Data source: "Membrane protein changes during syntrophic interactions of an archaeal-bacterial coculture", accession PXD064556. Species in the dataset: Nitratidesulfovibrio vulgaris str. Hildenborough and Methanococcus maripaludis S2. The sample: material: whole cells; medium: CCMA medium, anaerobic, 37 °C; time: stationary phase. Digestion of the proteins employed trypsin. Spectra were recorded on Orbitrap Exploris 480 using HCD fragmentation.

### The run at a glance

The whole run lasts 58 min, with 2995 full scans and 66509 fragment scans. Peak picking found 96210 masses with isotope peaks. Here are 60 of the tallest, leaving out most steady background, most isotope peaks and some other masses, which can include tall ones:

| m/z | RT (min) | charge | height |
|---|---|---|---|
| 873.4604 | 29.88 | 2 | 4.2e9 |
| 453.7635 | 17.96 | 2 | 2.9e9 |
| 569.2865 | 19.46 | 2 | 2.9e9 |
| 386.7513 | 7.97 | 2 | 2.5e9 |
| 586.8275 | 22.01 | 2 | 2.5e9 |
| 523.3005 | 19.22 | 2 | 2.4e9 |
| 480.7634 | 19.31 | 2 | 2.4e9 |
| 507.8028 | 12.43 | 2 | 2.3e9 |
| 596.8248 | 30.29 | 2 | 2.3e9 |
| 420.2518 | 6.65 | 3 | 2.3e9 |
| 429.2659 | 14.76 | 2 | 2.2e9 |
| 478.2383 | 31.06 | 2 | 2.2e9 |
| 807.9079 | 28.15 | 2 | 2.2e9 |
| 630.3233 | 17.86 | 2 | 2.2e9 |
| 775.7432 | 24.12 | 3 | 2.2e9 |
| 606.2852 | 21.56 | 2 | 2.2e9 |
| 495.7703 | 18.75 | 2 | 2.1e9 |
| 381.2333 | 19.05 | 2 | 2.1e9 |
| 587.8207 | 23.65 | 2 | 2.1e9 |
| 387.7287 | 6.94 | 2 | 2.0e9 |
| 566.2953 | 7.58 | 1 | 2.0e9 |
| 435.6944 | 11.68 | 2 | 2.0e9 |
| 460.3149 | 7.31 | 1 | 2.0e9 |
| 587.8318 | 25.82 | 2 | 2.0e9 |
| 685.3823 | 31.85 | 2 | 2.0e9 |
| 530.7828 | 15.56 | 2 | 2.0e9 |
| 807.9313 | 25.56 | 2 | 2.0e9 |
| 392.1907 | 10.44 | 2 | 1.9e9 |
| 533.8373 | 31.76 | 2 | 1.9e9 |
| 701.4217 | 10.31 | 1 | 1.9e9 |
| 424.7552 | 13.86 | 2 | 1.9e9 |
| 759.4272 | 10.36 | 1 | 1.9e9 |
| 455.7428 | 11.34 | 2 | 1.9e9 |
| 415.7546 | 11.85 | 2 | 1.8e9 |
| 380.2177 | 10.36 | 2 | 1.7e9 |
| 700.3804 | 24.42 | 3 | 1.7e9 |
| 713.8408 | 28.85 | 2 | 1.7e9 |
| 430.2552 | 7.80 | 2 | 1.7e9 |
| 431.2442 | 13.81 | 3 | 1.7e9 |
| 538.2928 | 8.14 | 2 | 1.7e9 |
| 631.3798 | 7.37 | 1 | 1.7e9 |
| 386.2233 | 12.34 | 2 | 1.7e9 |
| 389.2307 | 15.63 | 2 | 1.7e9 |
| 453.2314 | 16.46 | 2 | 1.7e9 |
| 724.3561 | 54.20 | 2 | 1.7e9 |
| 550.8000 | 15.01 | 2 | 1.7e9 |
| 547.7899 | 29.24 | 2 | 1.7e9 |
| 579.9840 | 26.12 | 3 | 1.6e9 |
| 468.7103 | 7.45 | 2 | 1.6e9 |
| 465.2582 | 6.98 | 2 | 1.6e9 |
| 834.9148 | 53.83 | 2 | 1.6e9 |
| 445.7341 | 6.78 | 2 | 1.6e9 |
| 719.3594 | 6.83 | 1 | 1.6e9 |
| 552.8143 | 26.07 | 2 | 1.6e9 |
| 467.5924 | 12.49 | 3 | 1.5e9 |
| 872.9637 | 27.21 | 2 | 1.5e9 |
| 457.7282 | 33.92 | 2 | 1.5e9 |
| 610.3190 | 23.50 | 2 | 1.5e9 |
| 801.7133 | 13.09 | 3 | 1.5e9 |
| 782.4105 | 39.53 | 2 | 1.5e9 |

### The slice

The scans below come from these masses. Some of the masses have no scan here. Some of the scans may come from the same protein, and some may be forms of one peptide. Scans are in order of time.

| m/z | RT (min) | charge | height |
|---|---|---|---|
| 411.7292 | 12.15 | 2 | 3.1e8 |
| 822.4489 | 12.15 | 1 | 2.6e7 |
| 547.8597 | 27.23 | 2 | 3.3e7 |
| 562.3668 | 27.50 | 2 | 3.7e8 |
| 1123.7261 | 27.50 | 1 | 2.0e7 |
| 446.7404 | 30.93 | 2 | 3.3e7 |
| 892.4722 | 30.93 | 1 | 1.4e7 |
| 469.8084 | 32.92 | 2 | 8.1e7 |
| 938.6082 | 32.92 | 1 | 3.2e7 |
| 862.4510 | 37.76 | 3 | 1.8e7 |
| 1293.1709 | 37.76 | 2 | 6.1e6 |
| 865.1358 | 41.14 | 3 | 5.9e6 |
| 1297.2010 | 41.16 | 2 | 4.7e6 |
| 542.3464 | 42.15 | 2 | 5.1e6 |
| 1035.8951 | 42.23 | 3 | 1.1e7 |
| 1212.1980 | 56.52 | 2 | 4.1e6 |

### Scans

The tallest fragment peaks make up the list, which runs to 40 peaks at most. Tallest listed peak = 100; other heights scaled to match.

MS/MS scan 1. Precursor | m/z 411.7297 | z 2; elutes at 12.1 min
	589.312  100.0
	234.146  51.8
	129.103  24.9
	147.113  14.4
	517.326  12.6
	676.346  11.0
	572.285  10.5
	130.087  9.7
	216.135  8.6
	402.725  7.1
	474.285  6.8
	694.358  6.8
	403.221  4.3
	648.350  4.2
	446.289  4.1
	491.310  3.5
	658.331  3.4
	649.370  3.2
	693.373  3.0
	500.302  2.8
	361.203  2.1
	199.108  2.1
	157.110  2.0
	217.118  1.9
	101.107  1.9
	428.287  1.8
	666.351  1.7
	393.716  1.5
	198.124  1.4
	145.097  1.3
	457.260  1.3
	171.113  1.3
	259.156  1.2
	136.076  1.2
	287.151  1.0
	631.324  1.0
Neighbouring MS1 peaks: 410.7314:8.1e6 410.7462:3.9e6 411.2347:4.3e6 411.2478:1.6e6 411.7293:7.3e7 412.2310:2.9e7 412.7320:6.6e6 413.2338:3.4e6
Fragment annotation: 147.113 -> y1 | 234.146 -> y2 | 666.351 -> y6 | 361.203 -> b3 | 474.285 -> b4 | 589.312 -> b5 | 676.346 -> b6 | 129.103 -> y1-H2O | 130.087 -> y1-NH3 | 216.135 -> y2-H2O | 217.118 -> y2-NH3 | 287.151 -> b2-NH3 | 457.260 -> b4-NH3 | 572.285 -> b5-NH3 | 658.331 -> b6-H2O | 446.289 -> a4 | 648.350 -> a6 | 402.725 -> parent-H2O 2+ | 403.221 -> parent-NH3 2+ | 171.113 -> internal GL | 101.107 -> imm K
Best hit: RFGLDSK (0.99)
Source protein: Chemotaxis protein CheW (cheW-2, Q72AT6, Nitratidesulfovibrio vulgaris)

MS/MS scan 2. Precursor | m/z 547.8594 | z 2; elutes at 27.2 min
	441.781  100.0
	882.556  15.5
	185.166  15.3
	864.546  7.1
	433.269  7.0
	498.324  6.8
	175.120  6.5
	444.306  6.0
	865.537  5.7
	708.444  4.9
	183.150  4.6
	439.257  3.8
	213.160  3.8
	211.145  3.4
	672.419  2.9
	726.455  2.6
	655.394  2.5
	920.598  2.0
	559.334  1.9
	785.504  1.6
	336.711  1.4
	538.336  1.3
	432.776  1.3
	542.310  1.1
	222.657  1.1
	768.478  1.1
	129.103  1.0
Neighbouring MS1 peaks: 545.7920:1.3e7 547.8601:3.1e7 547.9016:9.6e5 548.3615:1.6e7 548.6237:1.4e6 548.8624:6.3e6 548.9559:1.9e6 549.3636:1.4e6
Fragment annotation: 175.120 -> y1 | 444.306 -> y3 | 559.334 -> y4 | 672.419 -> y5 | 336.711 -> y5 2+ | 785.504 -> y6 | 882.556 -> y7 | 441.781 -> y7 2+ | 498.324 -> y8 2+ | 213.160 -> b2 | 920.598 -> b8 | 542.310 -> y4-NH3 | 655.394 -> y5-NH3 | 768.478 -> y6-NH3 | 864.546 -> y7-H2O | 865.537 -> y7-NH3 | 432.776 -> y7-H2O 2+ | 433.269 -> y7-NH3 2+ | 185.166 -> a2 | 183.150 -> internal IP-CO | 211.145 -> internal IP | 439.257 -> internal PIID | 708.444 -> internal PIIDLR
Best hit: VIPIIDLRR (0.99)
Source protein: Chemotaxis protein CheW (cheW-2, Q72AT6, Nitratidesulfovibrio vulgaris)

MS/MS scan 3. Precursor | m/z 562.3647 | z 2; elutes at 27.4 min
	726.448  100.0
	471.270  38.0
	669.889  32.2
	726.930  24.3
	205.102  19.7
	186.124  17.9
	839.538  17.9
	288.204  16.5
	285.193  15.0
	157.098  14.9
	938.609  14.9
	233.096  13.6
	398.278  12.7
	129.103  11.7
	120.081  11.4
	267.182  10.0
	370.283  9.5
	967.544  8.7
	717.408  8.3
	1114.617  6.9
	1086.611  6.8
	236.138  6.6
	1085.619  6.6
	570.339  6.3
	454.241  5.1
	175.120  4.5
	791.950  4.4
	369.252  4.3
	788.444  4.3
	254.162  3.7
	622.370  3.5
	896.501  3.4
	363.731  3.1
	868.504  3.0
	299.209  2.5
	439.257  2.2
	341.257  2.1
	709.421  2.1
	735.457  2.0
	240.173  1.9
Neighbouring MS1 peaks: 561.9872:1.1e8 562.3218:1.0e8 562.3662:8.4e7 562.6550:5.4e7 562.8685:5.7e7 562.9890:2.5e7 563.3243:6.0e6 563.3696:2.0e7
Fragment annotation: 175.120 -> y1 | 288.204 -> y2 | 726.448 -> y6 | 363.731 -> y6 2+ | 839.538 -> y7 | 938.609 -> y8 | 186.124 -> b2 | 285.193 -> b3 | 398.278 -> b4 | 709.421 -> y6-NH3 | 267.182 -> b3-H2O | 370.283 -> a4 | 341.257 -> internal KVI | 439.257 -> internal PIID
Best hit: GKVIPIIDLR (0.99)
Source protein: Chemotaxis protein CheW (cheW-2, Q72AT6, Nitratidesulfovibrio vulgaris)
Likely co-fragmented peptide: TMLPRPTVAFVPQAR (3+), giving 233.096 -> b2 | 471.270 -> y4 | 570.339 -> y5 | 717.408 -> y6 | 788.444 -> y7 | 896.501 -> b8 | 967.544 -> b9 | 1085.619 -> y10 | 1114.617 -> b10

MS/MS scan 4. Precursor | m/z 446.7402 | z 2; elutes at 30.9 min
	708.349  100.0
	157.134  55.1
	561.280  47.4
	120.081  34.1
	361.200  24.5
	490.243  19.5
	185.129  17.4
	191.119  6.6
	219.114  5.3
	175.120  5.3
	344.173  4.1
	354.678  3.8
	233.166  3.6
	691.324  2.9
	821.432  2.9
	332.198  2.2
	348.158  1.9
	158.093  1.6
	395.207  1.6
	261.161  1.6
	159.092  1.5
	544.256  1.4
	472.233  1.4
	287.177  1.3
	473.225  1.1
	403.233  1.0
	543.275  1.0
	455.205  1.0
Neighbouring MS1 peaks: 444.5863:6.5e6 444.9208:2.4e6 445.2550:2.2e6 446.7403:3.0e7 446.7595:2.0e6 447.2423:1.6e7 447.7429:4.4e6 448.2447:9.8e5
Fragment annotation: 175.120 -> y1 | 361.200 -> y2 | 490.243 -> y3 | 561.280 -> y4 | 708.349 -> y5 | 354.678 -> y5 2+ | 821.432 -> y6 | 185.129 -> b2 | 332.198 -> b3 | 403.233 -> b4 | 158.093 -> y1-NH3 | 344.173 -> y2-NH3 | 472.233 -> y3-H2O | 543.275 -> y4-H2O | 544.256 -> y4-NH3 | 691.324 -> y5-NH3 | 157.134 -> a2 | 191.119 -> internal FA-CO | 219.114 -> internal FA | 233.166 -> internal LF-CO | 261.161 -> internal LF | 348.158 -> internal FAE | 120.081 -> imm F | 159.092 -> imm W
Best hit: ALFAEWR (0.99)
Source protein: Uncharacterized protein (DVU_3281, Q725Z3, Nitratidesulfovibrio vulgaris)

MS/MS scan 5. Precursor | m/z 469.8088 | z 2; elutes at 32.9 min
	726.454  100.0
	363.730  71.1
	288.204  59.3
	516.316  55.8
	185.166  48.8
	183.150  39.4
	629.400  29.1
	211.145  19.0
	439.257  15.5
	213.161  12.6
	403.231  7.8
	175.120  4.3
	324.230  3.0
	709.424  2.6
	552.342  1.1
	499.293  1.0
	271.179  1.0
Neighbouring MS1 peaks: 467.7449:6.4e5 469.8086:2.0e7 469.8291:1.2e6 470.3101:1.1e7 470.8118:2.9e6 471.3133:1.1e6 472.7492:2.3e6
Relative to scan 2, this peptide measures about 156.10 Da lighter. Shared peaks include that scan's b2 and y1. Moved by the same mass: that scan's y3 to 288.204 (y2 here), y4 to 403.231 (y3 here), y5 to 516.316 (y4 here), y6 to 629.400 (y5 here), y7 to 726.454 (y6 here).
Fragment annotation: 175.120 -> y1 | 288.204 -> y2 | 403.231 -> y3 | 516.316 -> y4 | 629.400 -> y5 | 726.454 -> y6 | 363.730 -> y6 2+ | 213.161 -> b2 | 271.179 -> y2-NH3 | 499.293 -> y4-NH3 | 709.424 -> y6-NH3 | 185.166 -> a2 | 183.150 -> internal IP-CO | 211.145 -> internal IP | 324.230 -> internal IPI | 439.257 -> internal PIID | 552.342 -> internal PIIDL
Best hit: VIPIIDLR (0.99)
Source protein: Chemotaxis protein CheW (cheW-2, Q72AT6, Nitratidesulfovibrio vulgaris)

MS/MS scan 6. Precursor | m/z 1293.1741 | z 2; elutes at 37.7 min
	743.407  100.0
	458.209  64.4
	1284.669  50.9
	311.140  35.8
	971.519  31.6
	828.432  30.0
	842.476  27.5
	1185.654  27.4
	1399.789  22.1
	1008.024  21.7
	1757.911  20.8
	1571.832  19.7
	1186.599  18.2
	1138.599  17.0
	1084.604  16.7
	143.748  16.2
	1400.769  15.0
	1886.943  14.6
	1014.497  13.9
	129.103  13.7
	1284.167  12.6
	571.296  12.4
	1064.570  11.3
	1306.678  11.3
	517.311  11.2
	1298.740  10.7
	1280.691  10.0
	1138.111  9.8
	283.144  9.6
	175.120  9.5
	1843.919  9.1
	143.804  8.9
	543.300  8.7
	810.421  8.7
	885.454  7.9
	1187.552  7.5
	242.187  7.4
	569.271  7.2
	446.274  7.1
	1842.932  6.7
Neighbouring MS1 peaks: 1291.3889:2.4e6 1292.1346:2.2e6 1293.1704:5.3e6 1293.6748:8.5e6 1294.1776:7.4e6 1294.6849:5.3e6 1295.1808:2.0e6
Fragment annotation: 175.120 -> y1 | 446.274 -> y4 | 517.311 -> y5 | 743.407 -> y7 | 842.476 -> y8 | 971.519 -> y9 | 1084.604 -> y10 | 1185.654 -> y11 | 1298.740 -> y12 | 1399.789 -> y13 | 1571.832 -> y15 | 1757.911 -> y17 | 1886.943 -> y18 | 1008.024 -> y19 2+ | 1064.570 -> y20 2+ | 311.140 -> b2 | 458.209 -> b3 | 571.296 -> b4 | 828.432 -> b6 | 885.454 -> b7 | 1014.497 -> b8 | 1842.932 -> b16 | 810.421 -> b6-H2O | 283.144 -> a2 | 543.300 -> a4 | 1284.167 -> parent-H2O 2+ | 242.187 -> internal IK
Best hit: FYFIKEGEGDTLTIEVPEASLAR (0.99)
Source protein: Uncharacterized protein (DVU_3281, Q725Z3, Nitratidesulfovibrio vulgaris)

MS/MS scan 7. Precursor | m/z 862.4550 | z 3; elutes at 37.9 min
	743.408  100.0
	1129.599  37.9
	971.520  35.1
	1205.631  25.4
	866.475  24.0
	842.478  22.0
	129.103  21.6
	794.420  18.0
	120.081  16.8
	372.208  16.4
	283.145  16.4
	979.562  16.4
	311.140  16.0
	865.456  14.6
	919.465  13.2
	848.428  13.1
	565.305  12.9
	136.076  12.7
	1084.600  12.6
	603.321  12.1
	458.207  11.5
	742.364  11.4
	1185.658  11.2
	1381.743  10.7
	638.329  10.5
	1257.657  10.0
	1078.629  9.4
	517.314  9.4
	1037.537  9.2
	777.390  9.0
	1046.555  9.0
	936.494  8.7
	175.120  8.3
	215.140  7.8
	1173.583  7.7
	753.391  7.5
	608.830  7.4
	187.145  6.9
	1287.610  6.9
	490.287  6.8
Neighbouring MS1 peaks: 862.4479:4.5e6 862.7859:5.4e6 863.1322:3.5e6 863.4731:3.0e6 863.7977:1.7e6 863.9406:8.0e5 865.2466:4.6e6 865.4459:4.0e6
Same neutral mass as scan 6, at another charge and at about the same time. The peaks in common include scan 6's b3, y1, y5, y7, y8, y9, y10 and y11.
Fragment annotation: 175.120 -> y1 | 517.314 -> y5 | 743.408 -> y7 | 372.208 -> y7 2+ | 842.478 -> y8 | 971.520 -> y9 | 1084.600 -> y10 | 1185.658 -> y11 | 311.140 -> b2 | 458.207 -> b3 | 742.364 -> b13-H2O 2+ | 283.145 -> a2 | 187.145 -> internal TL-CO | 215.140 -> internal TL | 120.081 -> imm F | 136.076 -> imm Y
Best hit: FYFIKEGEGDTLTIEVPEASLAR (0.90)
Source protein: Uncharacterized protein (DVU_3281, Q725Z3, Nitratidesulfovibrio vulgaris)
Likely co-fragmented peptide: EARPDLALIVSDTPATAAGVFTTNR (3+), giving 638.329 -> y5 | 753.391 -> b7 | 794.420 -> y7 | 865.456 -> y8 | 866.475 -> b8 | 936.494 -> y9 | 979.562 -> b9 | 1037.537 -> y10 | 1078.629 -> b10 | 1205.631 -> y12 | 1381.743 -> b13

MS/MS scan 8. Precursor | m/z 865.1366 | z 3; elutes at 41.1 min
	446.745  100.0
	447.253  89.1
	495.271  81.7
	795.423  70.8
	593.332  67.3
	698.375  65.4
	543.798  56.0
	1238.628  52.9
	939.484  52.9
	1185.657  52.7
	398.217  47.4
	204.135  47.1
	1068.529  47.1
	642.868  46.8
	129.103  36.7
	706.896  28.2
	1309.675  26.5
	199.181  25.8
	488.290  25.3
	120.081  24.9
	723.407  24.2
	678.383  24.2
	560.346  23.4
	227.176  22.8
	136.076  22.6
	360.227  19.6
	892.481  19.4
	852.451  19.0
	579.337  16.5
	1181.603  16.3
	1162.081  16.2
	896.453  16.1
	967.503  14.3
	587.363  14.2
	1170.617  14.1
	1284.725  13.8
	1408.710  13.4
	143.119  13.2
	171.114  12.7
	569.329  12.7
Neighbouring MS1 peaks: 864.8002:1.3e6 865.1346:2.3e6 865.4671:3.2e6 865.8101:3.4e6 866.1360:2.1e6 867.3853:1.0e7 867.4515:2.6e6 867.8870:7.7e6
Fragment annotation: 204.135 -> y2 | 360.227 -> y4 | 447.253 -> y5 | 560.346 -> y6 | 723.407 -> y7 | 852.451 -> y8 | 939.484 -> y9 | 1068.529 -> y10 | 1181.603 -> y11 | 1238.628 -> y12 | 1309.675 -> y13 | 569.329 -> b6 | 698.375 -> b7 | 795.423 -> b8 | 892.481 -> b9 | 1185.657 -> b12 | 1284.725 -> b13 | 129.103 -> y1-H2O | 143.119 -> internal VA-CO | 171.114 -> internal VA | 488.290 -> internal PPPPV | 136.076 -> imm Y
Best hit: PIASTVEPPPPVVAGLESEYISGVGK (0.50); or IPASTVEPPPPVVAGLESEYISGVGK (0.25); or something unlisted (0.25)

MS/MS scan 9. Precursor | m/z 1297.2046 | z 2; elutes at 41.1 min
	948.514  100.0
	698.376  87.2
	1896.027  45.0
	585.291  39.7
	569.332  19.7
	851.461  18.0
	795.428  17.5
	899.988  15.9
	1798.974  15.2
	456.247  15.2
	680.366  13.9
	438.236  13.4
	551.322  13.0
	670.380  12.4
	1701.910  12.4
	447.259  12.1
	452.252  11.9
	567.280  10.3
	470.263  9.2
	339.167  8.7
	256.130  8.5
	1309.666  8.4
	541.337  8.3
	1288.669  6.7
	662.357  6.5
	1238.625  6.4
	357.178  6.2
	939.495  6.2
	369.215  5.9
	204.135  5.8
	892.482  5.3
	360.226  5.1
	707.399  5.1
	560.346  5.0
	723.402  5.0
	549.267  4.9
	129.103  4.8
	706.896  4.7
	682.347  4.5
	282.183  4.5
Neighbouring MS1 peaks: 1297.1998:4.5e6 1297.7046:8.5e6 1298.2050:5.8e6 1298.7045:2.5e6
Fragment annotation: 204.135 -> y2 | 360.226 -> y4 | 447.259 -> y5 | 560.346 -> y6 | 723.402 -> y7 | 1238.625 -> y12 | 1309.666 -> y13 | 1701.910 -> y17 | 851.461 -> y17 2+ | 1798.974 -> y18 | 899.988 -> y18 2+ | 1896.027 -> y19 | 948.514 -> y19 2+ | 282.183 -> b3 | 369.215 -> b4 | 470.263 -> b5 | 569.332 -> b6 | 698.376 -> b7 | 795.428 -> b8 | 892.482 -> b9 | 129.103 -> y1-H2O | 452.252 -> b5-H2O | 551.322 -> b6-H2O | 680.366 -> b7-H2O | 541.337 -> a6 | 670.380 -> a7 | 256.130 -> internal PAS | 357.178 -> internal PAST | 456.247 -> internal PASTV | 585.291 -> internal PASTVE
Best hit: IPASTVEPPPPVVAGLESEYISGVGK (0.99)
Source protein: Chemotaxis protein CheW (cheW-2, Q72AT6, Nitratidesulfovibrio vulgaris)

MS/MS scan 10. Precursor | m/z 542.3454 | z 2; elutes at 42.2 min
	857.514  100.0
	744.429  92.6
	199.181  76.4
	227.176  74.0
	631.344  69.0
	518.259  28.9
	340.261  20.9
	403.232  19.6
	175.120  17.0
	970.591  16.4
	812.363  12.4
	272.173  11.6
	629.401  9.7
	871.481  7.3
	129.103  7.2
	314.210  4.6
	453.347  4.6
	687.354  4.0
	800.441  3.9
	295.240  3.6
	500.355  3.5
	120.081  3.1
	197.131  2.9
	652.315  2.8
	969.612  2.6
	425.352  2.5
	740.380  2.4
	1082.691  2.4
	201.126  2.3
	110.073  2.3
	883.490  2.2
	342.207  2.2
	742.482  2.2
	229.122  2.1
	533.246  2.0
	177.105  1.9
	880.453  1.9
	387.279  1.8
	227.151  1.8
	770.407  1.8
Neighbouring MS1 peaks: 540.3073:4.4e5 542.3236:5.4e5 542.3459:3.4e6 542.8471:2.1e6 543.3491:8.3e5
Fragment annotation: 175.120 -> y1 | 403.232 -> y3 | 518.259 -> y4 | 631.344 -> y5 | 744.429 -> y6 | 857.514 -> y7 | 970.591 -> y8 | 227.176 -> b2 | 340.261 -> b3 | 453.347 -> b4 | 199.181 -> a2 | 425.352 -> a4 | 342.207 -> internal LLD
Best hit: LLILLDLDR (0.99)
Source protein: Chemotaxis protein CheW (cheW-2, Q72AT6, Nitratidesulfovibrio vulgaris)

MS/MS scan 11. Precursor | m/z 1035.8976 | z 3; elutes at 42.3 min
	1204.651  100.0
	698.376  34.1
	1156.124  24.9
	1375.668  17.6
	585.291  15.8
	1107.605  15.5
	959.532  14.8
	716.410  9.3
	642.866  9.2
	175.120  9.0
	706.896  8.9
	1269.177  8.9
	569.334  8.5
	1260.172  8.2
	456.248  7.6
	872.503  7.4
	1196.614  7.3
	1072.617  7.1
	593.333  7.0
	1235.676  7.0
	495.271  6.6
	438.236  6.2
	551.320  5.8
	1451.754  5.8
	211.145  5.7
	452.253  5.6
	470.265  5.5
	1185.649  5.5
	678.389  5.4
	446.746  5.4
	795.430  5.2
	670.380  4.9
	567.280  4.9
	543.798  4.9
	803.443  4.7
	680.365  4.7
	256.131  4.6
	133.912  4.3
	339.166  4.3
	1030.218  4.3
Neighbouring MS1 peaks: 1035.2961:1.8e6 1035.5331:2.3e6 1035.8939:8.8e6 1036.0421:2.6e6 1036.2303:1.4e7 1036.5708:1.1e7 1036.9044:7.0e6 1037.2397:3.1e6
Relative to scan 9, this peptide measures about 512.28 Da heavier. Shared peaks include that scan's b5, b6, b7 and b8. Moved by the same mass: scan 9's y2 to 716.410 (y6 here), y4 to 872.503 (y8 here), y5 to 959.532 (y9 here), y6 to 1072.617 (y10 here), y7 to 1235.676 (y11 here).
Fragment annotation: 175.120 -> y1 | 716.410 -> y6 | 872.503 -> y8 | 959.532 -> y9 | 1072.617 -> y10 | 1235.676 -> y11 | 1451.754 -> y13 | 1107.605 -> y21 2+ | 1156.124 -> y22 2+ | 1204.651 -> y23 2+ | 1269.177 -> y24 2+ | 211.145 -> b2 | 470.265 -> b5 | 569.334 -> b6 | 698.376 -> b7 | 795.430 -> b8 | 1185.649 -> b12 | 1260.172 -> y24-H2O 2+ | 452.253 -> b5-H2O | 551.320 -> b6-H2O | 680.365 -> b7-H2O | 670.380 -> a7 | 1030.218 -> parent-NH3 3+ | 256.131 -> internal PAS | 456.248 -> internal PASTV | 585.291 -> internal PASTVE
Best hit: IPASTVEPPPPVVAGLESEYISGVGKLQDR (0.70); or PIASTVEPPPPVVAGLESEYISGVGKLQDR (0.15)
Source protein: Chemotaxis protein CheW (cheW-2, Q72AT6, Nitratidesulfovibrio vulgaris), if the peptide is right

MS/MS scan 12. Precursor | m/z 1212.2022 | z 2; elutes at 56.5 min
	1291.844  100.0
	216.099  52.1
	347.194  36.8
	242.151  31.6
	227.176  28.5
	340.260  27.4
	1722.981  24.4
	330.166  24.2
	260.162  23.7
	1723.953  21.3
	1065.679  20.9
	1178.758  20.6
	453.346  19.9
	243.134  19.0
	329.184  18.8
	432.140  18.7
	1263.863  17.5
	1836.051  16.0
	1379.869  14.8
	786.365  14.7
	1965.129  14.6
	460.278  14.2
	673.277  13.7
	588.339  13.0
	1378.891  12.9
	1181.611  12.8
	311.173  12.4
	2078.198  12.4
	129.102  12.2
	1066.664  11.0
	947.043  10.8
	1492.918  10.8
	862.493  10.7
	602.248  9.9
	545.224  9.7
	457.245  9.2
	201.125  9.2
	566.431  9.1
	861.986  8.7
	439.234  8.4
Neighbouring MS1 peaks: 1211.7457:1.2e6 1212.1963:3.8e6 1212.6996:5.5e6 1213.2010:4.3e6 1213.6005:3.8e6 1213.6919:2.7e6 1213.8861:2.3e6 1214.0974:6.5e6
Compared with scan 10, the neutral mass is about 1339.71 Da heavier. Shared peaks include scan 10's b2, b3 and b4.
Fragment annotation: 260.162 -> y2 | 347.194 -> y3 | 460.278 -> y4 | 588.339 -> y6 | 227.176 -> b2 | 340.260 -> b3 | 453.346 -> b4 | 566.431 -> b5 | 1065.679 -> b9 | 1178.758 -> b10 | 1291.844 -> b11 | 1492.918 -> b13 | 1722.981 -> b15 | 861.986 -> b15 2+ | 1836.051 -> b16 | 947.043 -> b17 2+ | 242.151 -> y2-H2O | 243.134 -> y2-NH3 | 329.184 -> y3-H2O | 330.166 -> y3-NH3 | 201.125 -> internal LS | 216.099 -> internal SQ | 432.140 -> internal SNDD | 862.493 -> b15 2+ isotope
Best hit: LLILLDLDRLLSNDDIGAISQL (0.99)
Source protein: Chemotaxis protein CheW (cheW-2, Q72AT6, Nitratidesulfovibrio vulgaris)

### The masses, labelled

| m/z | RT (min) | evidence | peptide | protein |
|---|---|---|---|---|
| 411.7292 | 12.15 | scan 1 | RFGLDSK | cheW-2 |
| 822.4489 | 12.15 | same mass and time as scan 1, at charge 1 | RFGLDSK | cheW-2 |
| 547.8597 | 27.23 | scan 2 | VIPIIDLRR | cheW-2 |
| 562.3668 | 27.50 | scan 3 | GKVIPIIDLR | cheW-2 |
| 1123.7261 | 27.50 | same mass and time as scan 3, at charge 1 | GKVIPIIDLR | cheW-2 |
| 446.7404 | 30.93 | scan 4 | ALFAEWR | Uncharacterized protein (Q725Z3) |
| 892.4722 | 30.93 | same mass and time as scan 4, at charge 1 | ALFAEWR | Uncharacterized protein (Q725Z3) |
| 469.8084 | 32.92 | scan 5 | VIPIIDLR | cheW-2 |
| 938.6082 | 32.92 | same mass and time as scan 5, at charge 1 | VIPIIDLR | cheW-2 |
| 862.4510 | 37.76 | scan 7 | FYFIKEGEGDTLTIEVPEASLAR | Uncharacterized protein (Q725Z3) |
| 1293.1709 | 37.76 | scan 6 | FYFIKEGEGDTLTIEVPEASLAR | Uncharacterized protein (Q725Z3) |
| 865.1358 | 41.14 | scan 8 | PIASTVEPPPPVVAGLESEYISGVGK (uncertain) | - |
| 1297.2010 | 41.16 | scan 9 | IPASTVEPPPPVVAGLESEYISGVGK | cheW-2 |
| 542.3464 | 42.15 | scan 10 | LLILLDLDR | cheW-2 |
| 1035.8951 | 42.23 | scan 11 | IPASTVEPPPPVVAGLESEYISGVGKLQDR (uncertain) | cheW-2, if the peptide is right |
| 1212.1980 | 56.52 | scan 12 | LLILLDLDRLLSNDDIGAISQL | cheW-2 |

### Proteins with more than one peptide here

- Scans 1, 2, 3, 5, 9, 10 and 12: 7 peptides of Chemotaxis protein CheW (cheW-2, Q72AT6, Nitratidesulfovibrio vulgaris). These scans cover residues 59-76, 107-132 and 137-158 of its 158 residues. Scan 11 may belong here too.
- Scans 4, 6 and 7: 2 peptides of Uncharacterized protein (DVU_3281, Q725Z3, Nitratidesulfovibrio vulgaris). These scans cover residues 24-46 and 132-138 of its 166 residues.